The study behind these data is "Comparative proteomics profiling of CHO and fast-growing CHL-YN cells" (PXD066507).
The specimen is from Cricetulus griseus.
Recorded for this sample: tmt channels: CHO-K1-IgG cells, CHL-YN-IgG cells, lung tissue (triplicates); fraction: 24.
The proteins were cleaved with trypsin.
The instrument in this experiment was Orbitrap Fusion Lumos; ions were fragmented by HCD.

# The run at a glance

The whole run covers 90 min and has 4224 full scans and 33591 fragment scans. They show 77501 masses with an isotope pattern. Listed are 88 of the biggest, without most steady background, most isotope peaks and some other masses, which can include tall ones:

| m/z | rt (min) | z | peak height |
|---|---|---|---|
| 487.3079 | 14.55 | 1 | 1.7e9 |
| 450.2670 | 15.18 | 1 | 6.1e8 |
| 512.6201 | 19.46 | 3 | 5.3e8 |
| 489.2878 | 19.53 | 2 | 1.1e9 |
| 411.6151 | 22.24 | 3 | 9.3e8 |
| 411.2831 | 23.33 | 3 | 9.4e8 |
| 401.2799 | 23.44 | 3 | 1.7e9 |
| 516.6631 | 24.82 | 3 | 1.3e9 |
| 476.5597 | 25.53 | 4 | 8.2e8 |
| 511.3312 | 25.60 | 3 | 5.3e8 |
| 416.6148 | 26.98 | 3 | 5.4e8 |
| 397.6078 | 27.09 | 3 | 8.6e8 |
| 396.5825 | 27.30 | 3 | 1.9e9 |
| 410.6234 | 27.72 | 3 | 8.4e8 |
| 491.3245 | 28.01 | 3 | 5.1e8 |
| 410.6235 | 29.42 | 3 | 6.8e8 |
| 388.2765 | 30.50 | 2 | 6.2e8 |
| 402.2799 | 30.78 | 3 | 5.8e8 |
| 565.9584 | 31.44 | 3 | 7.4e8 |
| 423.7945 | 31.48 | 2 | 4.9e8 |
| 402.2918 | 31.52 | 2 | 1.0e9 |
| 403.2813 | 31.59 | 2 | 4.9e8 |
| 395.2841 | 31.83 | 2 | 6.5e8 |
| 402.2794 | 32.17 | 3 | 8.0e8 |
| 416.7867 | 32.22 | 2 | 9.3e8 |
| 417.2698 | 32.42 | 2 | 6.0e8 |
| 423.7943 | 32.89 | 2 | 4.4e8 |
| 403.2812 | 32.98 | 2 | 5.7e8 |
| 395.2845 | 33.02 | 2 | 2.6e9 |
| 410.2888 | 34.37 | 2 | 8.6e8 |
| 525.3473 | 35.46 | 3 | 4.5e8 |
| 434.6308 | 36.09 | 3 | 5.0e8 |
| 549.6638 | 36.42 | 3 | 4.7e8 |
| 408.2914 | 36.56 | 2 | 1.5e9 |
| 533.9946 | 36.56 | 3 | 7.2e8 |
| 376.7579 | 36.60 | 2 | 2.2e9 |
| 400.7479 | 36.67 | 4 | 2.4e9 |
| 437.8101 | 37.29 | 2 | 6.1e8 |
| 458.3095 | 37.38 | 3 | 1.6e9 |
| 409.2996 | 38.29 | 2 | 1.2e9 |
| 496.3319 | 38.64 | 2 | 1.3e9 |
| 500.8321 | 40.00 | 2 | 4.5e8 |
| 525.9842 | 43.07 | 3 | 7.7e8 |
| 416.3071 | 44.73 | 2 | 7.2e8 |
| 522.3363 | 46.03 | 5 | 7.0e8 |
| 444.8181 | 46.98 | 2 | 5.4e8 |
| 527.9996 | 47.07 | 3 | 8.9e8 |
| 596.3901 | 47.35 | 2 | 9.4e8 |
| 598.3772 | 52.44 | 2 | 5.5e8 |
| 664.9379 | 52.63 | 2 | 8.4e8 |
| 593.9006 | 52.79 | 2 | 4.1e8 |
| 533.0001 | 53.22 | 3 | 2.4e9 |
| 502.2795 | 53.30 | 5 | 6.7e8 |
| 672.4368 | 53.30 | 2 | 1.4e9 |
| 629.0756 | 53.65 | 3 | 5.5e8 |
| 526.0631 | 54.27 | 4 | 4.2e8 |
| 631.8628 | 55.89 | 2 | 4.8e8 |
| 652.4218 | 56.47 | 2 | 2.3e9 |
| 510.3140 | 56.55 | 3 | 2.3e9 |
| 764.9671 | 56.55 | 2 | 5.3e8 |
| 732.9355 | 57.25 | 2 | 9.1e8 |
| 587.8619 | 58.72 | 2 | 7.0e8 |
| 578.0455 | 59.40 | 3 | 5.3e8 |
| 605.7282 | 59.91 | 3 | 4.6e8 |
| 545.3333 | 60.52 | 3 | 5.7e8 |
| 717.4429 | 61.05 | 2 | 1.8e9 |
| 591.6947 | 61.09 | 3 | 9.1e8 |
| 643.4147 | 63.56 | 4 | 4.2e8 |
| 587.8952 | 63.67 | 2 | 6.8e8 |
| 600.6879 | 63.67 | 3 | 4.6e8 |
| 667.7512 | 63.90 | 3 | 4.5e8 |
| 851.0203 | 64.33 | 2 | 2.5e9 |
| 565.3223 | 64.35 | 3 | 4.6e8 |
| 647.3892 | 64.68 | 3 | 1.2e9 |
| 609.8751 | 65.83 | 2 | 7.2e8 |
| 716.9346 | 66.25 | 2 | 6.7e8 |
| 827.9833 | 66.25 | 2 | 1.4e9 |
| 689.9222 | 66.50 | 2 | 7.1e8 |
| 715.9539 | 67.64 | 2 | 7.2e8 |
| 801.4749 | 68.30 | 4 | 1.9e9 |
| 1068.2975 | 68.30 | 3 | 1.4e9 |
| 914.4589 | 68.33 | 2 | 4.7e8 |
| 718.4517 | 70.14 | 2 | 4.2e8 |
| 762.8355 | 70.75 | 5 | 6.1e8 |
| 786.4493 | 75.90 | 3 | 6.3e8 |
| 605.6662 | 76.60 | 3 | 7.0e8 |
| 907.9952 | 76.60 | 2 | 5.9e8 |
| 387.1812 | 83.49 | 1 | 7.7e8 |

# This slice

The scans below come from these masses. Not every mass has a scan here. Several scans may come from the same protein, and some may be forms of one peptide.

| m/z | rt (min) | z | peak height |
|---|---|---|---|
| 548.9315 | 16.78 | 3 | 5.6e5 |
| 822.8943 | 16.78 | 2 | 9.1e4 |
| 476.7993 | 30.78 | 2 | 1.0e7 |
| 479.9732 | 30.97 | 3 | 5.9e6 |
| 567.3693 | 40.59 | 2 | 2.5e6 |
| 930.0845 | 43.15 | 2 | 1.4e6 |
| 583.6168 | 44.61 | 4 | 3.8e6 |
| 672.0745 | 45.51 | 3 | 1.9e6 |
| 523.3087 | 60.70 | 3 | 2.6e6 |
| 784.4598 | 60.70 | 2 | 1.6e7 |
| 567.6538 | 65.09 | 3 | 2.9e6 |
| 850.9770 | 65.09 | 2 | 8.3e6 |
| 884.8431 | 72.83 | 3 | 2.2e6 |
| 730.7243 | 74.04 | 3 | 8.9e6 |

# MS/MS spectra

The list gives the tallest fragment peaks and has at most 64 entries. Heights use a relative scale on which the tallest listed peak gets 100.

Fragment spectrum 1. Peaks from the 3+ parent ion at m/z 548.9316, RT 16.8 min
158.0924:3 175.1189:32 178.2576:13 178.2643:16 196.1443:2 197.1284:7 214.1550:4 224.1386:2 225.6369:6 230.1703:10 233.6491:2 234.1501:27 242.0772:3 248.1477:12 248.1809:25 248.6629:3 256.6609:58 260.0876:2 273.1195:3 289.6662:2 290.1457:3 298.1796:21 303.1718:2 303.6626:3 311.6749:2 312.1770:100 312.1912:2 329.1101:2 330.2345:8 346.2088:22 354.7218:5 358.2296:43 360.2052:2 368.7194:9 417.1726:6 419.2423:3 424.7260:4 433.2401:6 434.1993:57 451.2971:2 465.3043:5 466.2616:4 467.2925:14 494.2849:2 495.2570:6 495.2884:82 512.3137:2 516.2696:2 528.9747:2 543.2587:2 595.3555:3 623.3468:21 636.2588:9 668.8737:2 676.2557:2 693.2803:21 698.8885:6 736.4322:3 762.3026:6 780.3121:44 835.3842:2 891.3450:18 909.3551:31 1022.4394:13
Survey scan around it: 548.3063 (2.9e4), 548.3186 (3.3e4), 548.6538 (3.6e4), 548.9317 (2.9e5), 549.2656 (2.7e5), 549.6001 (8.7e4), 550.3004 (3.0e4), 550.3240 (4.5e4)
Top hit: [TMT6plex]-QHQLESGSDGSDR, very strong, 99%
From: tRNA methyltransferase 10 homolog A (A0A8C2MNM6)
Annotation: y(1)-NH3+ (158.0924), y(1)+ (175.1189), whole tag (230.1703), internal GSD-H2O (242.0772), b(2)++ (248.1477), internal GSD (260.0876), y(2)-NH3+ (273.1195), y(2)+ (290.1457), b(3)-H2O++ (303.1718), b(3)-NH3++ (303.6626), b(3)++ (312.1770), a(1)+ (330.2345), b(1)+ (358.2296), b(4)-NH3++ (360.2052), b(4)++ (368.7194), y(4)-NH3+ (417.1726), b(5)-NH3++ (424.7260), b(5)++ (433.2401), y(4)+ (434.1993), a(2)+ (467.2925), b(2)+ (495.2884), precursor-NH3+++ (543.2587), a(3)+ (595.3555), b(3)+ (623.3468), y(6)+ (636.2588), y(7)-NH3+ (676.2557), y(7)+ (693.2803), b(4)+ (736.4322), y(8)-H2O+ (762.3026), y(8)+ (780.3121), y(9)-H2O+ (891.3450), y(9)+ (909.3551), y(10)+ (1022.4394)

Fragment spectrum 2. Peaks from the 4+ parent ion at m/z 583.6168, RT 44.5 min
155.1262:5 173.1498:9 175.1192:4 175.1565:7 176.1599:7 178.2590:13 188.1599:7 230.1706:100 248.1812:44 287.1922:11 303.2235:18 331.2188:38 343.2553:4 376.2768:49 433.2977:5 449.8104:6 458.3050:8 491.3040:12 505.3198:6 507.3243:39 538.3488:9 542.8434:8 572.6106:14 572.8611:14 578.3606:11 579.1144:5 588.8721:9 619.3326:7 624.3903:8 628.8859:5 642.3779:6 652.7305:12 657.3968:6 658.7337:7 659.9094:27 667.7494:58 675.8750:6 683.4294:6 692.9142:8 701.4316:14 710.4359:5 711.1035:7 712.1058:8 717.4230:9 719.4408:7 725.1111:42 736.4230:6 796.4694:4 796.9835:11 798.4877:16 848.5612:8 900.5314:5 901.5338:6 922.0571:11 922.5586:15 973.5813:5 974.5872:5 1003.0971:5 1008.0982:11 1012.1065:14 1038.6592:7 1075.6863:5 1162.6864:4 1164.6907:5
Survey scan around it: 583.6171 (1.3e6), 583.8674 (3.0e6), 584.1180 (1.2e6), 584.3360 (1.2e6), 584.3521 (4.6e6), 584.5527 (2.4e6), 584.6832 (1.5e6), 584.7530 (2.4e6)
Top hit: [TMT6plex]-TPIK[TMT6plex]DAATGAVK[TMT6plex]DK[TMT6plex], very strong, 99%
From: Very long-chain specific acyl-CoA dehydrogenase, mitochondrial (Acadvl, G3GYA2)
Annotation: whole tag (230.1706), a(1)+ (303.2235), b(1)+ (331.2188), y(1)+ (376.2768), b(4)++ (449.8104), y(2)+ (491.3040), b(5)++ (507.3243), y(6)++ (538.3488), b(6)++ (542.8434), b(7)++ (578.3606), precursor-H2O++++ (579.1144), y(7)++ (588.8721), y(8)++ (624.3903), b(8)++ (628.8859), b(13)+++ (652.7305), b(9)++ (657.3968), y(9)++ (659.9094), y(13)+++ (667.7494), internal PIK[TMT6plex]D (683.4294), b(10)++ (692.9142), y(10)++ (717.4230), y(3)+ (848.5612), y(6)+ (1075.6863)

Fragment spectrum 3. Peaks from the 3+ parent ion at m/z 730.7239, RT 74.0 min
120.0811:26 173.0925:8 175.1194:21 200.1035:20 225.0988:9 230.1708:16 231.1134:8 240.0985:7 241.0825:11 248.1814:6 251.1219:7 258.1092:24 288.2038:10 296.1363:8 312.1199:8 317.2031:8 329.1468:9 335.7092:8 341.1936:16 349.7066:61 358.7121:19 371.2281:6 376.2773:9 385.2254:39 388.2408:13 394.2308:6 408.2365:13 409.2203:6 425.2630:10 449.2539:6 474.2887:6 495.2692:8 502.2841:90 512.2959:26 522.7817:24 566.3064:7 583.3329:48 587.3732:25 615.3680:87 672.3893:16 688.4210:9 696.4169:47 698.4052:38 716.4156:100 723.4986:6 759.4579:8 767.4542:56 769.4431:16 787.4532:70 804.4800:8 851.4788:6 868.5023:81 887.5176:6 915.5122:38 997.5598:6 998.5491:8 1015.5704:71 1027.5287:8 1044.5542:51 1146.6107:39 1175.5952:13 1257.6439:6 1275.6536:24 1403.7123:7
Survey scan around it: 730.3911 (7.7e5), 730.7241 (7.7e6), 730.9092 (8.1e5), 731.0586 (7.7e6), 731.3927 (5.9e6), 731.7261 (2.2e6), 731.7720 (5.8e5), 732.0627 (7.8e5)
Top hit: [TMT6plex]-SANLTAQEMFTALASHIR, very strong, 99%
From: Large ribosomal subunit protein mL53 (Mrpl53, A0A3L7H729)
Annotation: imm(F) (120.0811), internal TA (173.0925), y(1)+ (175.1194), internal AQ (200.1035), internal SH (225.0988), whole tag (230.1708), internal QE-H2O (240.0985), internal QE (258.1092), y(2)+ (288.2038), internal ASH (296.1363), b(1)+ (317.2031), internal AQE (329.1468), b(2)+ (388.2408), y(3)-NH3+ (408.2365), internal LASH (409.2203), y(3)+ (425.2630), a(3)+ (474.2887), y(4)-NH3+ (495.2692), b(3)+ (502.2841), y(4)+ (512.2959), y(5)-NH3+ (566.3064), y(5)+ (583.3329), a(4)+ (587.3732), b(4)+ (615.3680), a(5)+ (688.4210), y(6)+ (696.4169), b(5)-H2O+ (698.4052), b(5)+ (716.4156), a(6)+ (759.4579), y(7)+ (767.4542), b(6)-H2O+ (769.4431), b(6)+ (787.4532), y(8)-NH3+ (851.4788), y(8)+ (868.5023), a(7)+ (887.5176), b(7)+ (915.5122), y(9)-H2O+ (997.5598), y(9)-NH3+ (998.5491), y(9)+ (1015.5704), b(8)-NH3+ (1027.5287), b(8)+ (1044.5542), y(10)+ (1146.6107), b(9)+ (1175.5952), y(11)-H2O+ (1257.6439), y(11)+ (1275.6536), y(12)+ (1403.7123)

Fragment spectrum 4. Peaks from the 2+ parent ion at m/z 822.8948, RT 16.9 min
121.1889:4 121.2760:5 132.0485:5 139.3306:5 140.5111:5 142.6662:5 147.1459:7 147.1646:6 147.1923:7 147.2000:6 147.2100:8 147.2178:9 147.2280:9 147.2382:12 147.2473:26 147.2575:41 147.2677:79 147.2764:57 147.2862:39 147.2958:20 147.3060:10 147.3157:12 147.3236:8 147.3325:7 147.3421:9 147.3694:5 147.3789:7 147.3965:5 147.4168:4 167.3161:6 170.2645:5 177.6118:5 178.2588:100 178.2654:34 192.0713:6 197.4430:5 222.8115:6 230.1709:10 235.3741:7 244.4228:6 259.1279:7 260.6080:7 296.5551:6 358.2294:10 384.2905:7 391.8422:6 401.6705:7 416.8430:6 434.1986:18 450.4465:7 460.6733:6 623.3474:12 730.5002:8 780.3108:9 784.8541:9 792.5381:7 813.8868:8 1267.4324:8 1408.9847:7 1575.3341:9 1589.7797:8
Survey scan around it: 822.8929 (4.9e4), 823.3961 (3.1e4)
Same neutral mass as scan 1, in a different charge state and at about the same time. Recurring here: that scan's b(1)+, b(3)+, y(4)+ and y(8)+.
Top hit: [TMT6plex]-QHQLESGSDGSDR, strong, 90%
From: tRNA methyltransferase 10 homolog A (A0A8C2MNM6)
Annotation: whole tag (230.1709), b(1)+ (358.2294), y(4)+ (434.1986), b(3)+ (623.3474), y(8)+ (780.3108), precursor-H2O++ (813.8868)

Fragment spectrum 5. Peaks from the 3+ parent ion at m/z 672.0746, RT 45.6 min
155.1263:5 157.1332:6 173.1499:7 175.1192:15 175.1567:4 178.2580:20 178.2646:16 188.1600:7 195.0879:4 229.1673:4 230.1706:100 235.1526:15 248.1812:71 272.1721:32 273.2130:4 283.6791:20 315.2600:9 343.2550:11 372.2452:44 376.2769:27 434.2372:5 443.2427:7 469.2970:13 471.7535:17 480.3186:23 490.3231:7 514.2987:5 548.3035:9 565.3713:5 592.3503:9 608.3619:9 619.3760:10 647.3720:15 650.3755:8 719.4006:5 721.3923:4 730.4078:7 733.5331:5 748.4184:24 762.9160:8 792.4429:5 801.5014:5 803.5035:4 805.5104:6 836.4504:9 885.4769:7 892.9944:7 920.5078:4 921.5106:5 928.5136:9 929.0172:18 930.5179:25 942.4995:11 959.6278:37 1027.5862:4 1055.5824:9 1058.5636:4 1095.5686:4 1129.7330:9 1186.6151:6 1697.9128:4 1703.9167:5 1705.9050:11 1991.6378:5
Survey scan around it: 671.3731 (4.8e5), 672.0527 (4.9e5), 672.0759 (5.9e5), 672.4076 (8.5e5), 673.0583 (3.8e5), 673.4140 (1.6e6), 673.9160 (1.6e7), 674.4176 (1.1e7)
Top hit: [TMT6plex]-GFGGVTHGLPEK[TMT6plex]K[TMT6plex], very strong, 99%
From: Very long-chain specific acyl-CoA dehydrogenase, mitochondrial (Acadvl, G3GYA2)
Annotation: whole tag (230.1706), y(1)+ (376.2769), b(7)-H2O++ (434.2372), b(7)++ (443.2427), b(8)++ (471.7535), y(4)++ (480.3186), b(4)+ (548.3035), y(6)++ (565.3713), a(5)+ (619.3760), b(5)+ (647.3720), b(6)-H2O+ (730.4078), y(2)+ (733.5331), b(6)+ (748.4184), b(7)+ (885.4769), b(8)+ (942.4995), y(4)+ (959.6278), a(9)+ (1027.5862), b(9)+ (1055.5824), y(6)+ (1129.7330)

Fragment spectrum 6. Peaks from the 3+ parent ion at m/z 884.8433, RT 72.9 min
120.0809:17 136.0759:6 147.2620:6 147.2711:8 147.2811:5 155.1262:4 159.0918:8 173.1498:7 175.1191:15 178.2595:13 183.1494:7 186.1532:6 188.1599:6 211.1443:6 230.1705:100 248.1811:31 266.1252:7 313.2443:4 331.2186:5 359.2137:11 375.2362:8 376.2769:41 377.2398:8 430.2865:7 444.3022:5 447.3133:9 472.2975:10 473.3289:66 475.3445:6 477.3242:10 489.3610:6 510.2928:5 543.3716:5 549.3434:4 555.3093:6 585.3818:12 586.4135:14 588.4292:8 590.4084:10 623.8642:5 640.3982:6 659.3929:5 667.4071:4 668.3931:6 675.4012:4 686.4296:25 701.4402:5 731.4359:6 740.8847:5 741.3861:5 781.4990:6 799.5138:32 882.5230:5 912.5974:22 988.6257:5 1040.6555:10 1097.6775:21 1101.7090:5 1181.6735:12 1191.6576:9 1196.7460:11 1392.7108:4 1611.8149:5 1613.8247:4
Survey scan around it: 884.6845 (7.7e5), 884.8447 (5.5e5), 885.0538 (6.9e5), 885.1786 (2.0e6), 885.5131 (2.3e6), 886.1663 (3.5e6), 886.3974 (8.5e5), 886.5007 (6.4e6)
Top hit: [TMT6plex]-EILTLLQGVHQGTGFQDIPK[TMT6plex], very strong, 99%
From: Translin (TSN, P97891)
Annotation: imm(F) (120.0809), internal IP-CO (183.1494), internal IP (211.1443), whole tag (230.1705), internal HQ (266.1252), a(1)+ (331.2186), b(1)+ (359.2137), y(1)+ (376.2769), a(2)+ (444.3022), b(2)+ (472.2975), y(2)+ (473.3289), b(3)+ (585.3818), y(3)+ (586.4135), b(10)++ (667.4071), b(4)+ (686.4296), y(4)+ (701.4402), b(11)++ (731.4359), b(5)-H2O+ (781.4990), b(5)+ (799.5138), b(6)+ (912.5974), b(7)+ (1040.6555), b(8)+ (1097.6775), y(9)+ (1191.6576), b(9)+ (1196.7460)

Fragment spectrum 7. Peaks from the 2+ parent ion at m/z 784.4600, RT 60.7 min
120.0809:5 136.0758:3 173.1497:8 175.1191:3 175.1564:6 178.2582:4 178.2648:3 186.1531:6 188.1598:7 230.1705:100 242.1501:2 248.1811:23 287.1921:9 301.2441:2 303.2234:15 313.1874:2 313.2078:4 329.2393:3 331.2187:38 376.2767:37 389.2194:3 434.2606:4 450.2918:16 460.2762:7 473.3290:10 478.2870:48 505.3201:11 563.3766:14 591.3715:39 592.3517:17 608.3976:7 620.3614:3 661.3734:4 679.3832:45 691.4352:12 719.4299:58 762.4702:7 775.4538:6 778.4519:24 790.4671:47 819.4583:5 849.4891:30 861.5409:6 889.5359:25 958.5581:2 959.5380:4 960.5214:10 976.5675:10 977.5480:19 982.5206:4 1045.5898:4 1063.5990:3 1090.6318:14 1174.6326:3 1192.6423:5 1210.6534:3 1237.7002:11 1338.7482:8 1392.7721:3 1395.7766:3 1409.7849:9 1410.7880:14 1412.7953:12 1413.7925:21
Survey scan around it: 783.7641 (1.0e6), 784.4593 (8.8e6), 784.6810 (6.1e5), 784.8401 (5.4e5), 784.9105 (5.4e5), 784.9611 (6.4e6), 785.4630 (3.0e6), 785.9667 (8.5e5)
Top hit: [TMT6plex]-TFLQAVSSEK[TMT6plex], very strong, 99%
From: Large ribosomal subunit protein mL53 (Mrpl53, A0A3L7H729)
Annotation: imm(F) (120.0809), whole tag (230.1705), internal LQ (242.1501), a(1)+ (303.2234), internal LQA (313.1874), b(1)+ (331.2187), y(1)+ (376.2767), internal FLQ (389.2194), a(2)+ (450.2918), b(2)-H2O+ (460.2762), b(2)+ (478.2870), y(2)+ (505.3201), a(3)+ (563.3766), b(3)+ (591.3715), y(3)+ (592.3517), y(4)-H2O+ (661.3734), y(4)+ (679.3832), a(4)+ (691.4352), b(4)+ (719.4299), a(5)+ (762.4702), precursor-H2O++ (775.4538), y(5)+ (778.4519), b(5)+ (790.4671), y(6)+ (849.4891), a(6)+ (861.5409), b(6)+ (889.5359), b(7)-H2O+ (958.5581), b(7)-NH3+ (959.5380), y(7)-NH3+ (960.5214), b(7)+ (976.5675), y(7)+ (977.5480), b(8)-H2O+ (1045.5898), b(8)+ (1063.5990), y(8)+ (1090.6318), b(9)-H2O+ (1174.6326), b(9)+ (1192.6423), y(9)+ (1237.7002)

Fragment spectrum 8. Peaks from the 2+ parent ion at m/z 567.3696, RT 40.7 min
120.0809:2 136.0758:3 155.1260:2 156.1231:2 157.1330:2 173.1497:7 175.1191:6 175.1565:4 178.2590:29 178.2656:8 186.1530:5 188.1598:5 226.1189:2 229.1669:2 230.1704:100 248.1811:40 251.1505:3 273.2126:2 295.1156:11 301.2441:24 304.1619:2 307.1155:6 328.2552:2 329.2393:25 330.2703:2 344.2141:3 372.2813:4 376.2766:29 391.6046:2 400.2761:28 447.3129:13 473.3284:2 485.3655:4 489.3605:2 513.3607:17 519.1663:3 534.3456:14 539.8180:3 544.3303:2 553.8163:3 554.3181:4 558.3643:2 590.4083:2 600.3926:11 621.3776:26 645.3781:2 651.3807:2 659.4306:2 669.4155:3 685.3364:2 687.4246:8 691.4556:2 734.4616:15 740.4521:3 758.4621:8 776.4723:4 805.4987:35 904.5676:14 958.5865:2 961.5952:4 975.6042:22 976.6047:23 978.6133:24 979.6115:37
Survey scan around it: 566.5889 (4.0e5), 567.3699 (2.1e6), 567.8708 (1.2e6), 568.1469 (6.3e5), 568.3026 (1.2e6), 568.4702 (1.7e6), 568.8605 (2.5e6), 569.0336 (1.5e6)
Top hit: [TMT6plex]-VALSSAK[TMT6plex], strong, 90%
From: WD repeat-containing protein 44 (Wdr44, A0A8C2MV02)
Annotation: whole tag (230.1704), a(1)+ (301.2441), b(1)+ (329.2393), a(2)+ (372.2813), y(1)+ (376.2766), b(2)+ (400.2761), y(2)+ (447.3129), a(3)+ (485.3655), b(3)+ (513.3607), y(3)+ (534.3456), precursor-H2O++ (558.3643), b(4)+ (600.3926), y(4)+ (621.3776), a(5)+ (659.4306), b(5)-H2O+ (669.4155), b(5)+ (687.4246), y(5)+ (734.4616), b(6)-H2O+ (740.4521), b(6)+ (758.4621), y(6)+ (805.4987)

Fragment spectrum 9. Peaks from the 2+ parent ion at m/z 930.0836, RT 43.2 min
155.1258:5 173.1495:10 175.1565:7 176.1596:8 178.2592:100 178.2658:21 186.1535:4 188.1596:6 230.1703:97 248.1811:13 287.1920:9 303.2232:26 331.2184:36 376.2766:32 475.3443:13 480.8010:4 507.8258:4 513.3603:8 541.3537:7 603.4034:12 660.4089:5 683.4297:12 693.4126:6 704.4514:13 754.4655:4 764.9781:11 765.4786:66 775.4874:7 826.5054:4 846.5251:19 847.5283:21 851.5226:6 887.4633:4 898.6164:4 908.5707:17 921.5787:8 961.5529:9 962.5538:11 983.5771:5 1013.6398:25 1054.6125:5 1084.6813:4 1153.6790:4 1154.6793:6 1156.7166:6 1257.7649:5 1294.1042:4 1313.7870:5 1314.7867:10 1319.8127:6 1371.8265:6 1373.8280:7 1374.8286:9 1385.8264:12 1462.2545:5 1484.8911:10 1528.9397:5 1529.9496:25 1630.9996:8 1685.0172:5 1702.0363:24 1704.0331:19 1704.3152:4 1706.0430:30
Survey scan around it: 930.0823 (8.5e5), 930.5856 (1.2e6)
Against scan 2, this peptide measures about 472.29 Da lighter. Recurring here: scan 2's b(1)+ and y(1)+. Moved by the same mass: scan 2's y(6)+ to 603.4034 (y(4)+ here).
Top hit: [TMT6plex]-TPIK[TMT6plex]DAATGAVK[TMT6plex], very strong, 99%
From: Very long-chain specific acyl-CoA dehydrogenase, mitochondrial (Acadvl, G3GYA2)
Annotation: whole tag (230.1703), a(1)+ (303.2232), b(1)+ (331.2184), y(1)+ (376.2766), y(2)+ (475.3443), a(3)+ (513.3603), b(3)+ (541.3537), y(4)+ (603.4034), internal PIK[TMT6plex]D (683.4297), y(5)+ (704.4514), internal PIK[TMT6plex]DA (754.4655), y(11)++ (764.9781), y(6)+ (775.4874), y(7)+ (846.5251), y(7)+ isotope (847.5283), b(4)+ (898.6164), precursor-NH3++ (921.5787), y(8)+ (961.5529), b(5)+ (1013.6398), b(6)+ (1084.6813), b(9)+ (1313.7870), y(11)+ (1528.9397)

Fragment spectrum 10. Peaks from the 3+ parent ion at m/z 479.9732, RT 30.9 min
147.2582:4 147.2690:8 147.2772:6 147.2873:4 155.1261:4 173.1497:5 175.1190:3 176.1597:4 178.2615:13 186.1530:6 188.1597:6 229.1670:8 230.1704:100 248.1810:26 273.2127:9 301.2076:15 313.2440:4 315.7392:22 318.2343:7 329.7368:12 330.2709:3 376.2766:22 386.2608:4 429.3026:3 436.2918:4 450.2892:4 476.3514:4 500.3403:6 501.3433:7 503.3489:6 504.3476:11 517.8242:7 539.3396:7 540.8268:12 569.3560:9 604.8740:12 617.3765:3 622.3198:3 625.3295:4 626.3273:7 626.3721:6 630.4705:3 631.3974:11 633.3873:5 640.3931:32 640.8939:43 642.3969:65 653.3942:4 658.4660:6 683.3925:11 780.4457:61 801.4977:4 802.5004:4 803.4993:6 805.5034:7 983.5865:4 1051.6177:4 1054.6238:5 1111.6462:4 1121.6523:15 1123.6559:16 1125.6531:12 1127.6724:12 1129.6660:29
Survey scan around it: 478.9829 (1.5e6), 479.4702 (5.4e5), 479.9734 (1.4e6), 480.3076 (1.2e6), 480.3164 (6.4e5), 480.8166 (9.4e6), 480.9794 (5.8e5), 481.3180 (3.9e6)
Top hit: [TMT6plex]-AK[TMT6plex]PGSYK[TMT6plex], very strong, 99%
From: Nodal modulator 1 (LOC100752363, A0A3L7HFY2)
Annotation: whole tag (230.1704), a(1)+ (273.2127), b(1)+ (301.2076), b(2)++ (329.7368), y(1)+ (376.2766), b(5)++ (450.2892), y(2)+ (539.3396), y(6)++ (569.3560), y(3)+ (626.3721), a(2)+ (630.4705), b(2)+ (658.4660), y(4)+ (683.3925), y(5)+ (780.4457)

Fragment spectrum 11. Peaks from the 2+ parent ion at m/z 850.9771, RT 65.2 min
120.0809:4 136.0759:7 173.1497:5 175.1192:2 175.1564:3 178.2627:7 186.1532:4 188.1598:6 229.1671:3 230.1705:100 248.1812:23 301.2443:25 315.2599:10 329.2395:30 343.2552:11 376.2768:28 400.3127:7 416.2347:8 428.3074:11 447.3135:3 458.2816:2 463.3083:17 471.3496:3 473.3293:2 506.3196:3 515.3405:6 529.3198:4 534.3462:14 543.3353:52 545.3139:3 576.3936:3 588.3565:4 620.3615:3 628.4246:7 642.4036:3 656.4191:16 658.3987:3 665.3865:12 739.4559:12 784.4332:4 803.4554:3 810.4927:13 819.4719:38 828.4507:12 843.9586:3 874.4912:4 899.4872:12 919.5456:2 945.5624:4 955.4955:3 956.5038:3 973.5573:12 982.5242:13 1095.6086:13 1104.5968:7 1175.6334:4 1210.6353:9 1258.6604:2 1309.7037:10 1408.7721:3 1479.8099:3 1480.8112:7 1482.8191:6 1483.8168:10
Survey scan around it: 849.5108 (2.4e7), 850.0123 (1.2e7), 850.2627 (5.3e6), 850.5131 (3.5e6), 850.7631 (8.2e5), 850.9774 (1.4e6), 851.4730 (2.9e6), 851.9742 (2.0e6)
Top hit: [TMT6plex]-IYNFGMIQEK[TMT6plex], strong, 90%
From: Very long-chain specific acyl-CoA dehydrogenase, mitochondrial (Acadvl, G3GYA2)
Annotation: imm(F) (120.0809), imm(Y) (136.0759), whole tag (230.1705), a(1)+ (315.2599), b(1)+ (343.2552), y(1)+ (376.2768), b(2)+ (506.3196), b(3)+ (620.3615), b(6)+ (955.4955), b(6)+ isotope (956.5038)

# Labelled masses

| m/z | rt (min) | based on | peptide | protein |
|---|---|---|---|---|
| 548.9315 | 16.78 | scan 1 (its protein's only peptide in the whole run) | [TMT6plex]-QHQLESGSDGSDR | tRNA methyltransferase 10 homolog A (A0A8C2MNM6) (rests on one peptide) |
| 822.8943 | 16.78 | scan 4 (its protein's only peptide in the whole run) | [TMT6plex]-QHQLESGSDGSDR | tRNA methyltransferase 10 homolog A (A0A8C2MNM6) (rests on one peptide) |
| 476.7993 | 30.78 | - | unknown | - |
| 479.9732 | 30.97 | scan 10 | [TMT6plex]-AK[TMT6plex]PGSYK[TMT6plex] | Nodal modulator 1 (A0A3L7HFY2) |
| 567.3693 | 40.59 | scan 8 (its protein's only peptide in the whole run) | [TMT6plex]-VALSSAK[TMT6plex] | Wdr44 (rests on one peptide) |
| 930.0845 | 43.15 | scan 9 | [TMT6plex]-TPIK[TMT6plex]DAATGAVK[TMT6plex] | Acadvl |
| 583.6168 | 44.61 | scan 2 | [TMT6plex]-TPIK[TMT6plex]DAATGAVK[TMT6plex]DK[TMT6plex] | Acadvl |
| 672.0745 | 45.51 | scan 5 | [TMT6plex]-GFGGVTHGLPEK[TMT6plex]K[TMT6plex] | Acadvl |
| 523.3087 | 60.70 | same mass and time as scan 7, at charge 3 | [TMT6plex]-TFLQAVSSEK[TMT6plex] | Mrpl53 |
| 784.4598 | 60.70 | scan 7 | [TMT6plex]-TFLQAVSSEK[TMT6plex] | Mrpl53 |
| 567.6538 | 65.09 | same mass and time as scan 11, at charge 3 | [TMT6plex]-IYNFGMIQEK[TMT6plex] | Acadvl |
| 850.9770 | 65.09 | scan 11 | [TMT6plex]-IYNFGMIQEK[TMT6plex] | Acadvl |
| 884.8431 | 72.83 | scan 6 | [TMT6plex]-EILTLLQGVHQGTGFQDIPK[TMT6plex] | TSN |
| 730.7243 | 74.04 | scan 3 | [TMT6plex]-SANLTAQEMFTALASHIR | Mrpl53 |

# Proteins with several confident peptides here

- Scans 2, 5, 9 and 11: 4 peptides of Very long-chain specific acyl-CoA dehydrogenase, mitochondrial (Acadvl, G3GYA2). These scans cover residues 262-275, 284-296 and 370-379 of its 652 residues.
- Scans 3 and 7: 2 peptides of Large ribosomal subunit protein mL53 (Mrpl53, A0A3L7H729). These scans cover residues 32-41 and 78-95 of its 119 residues.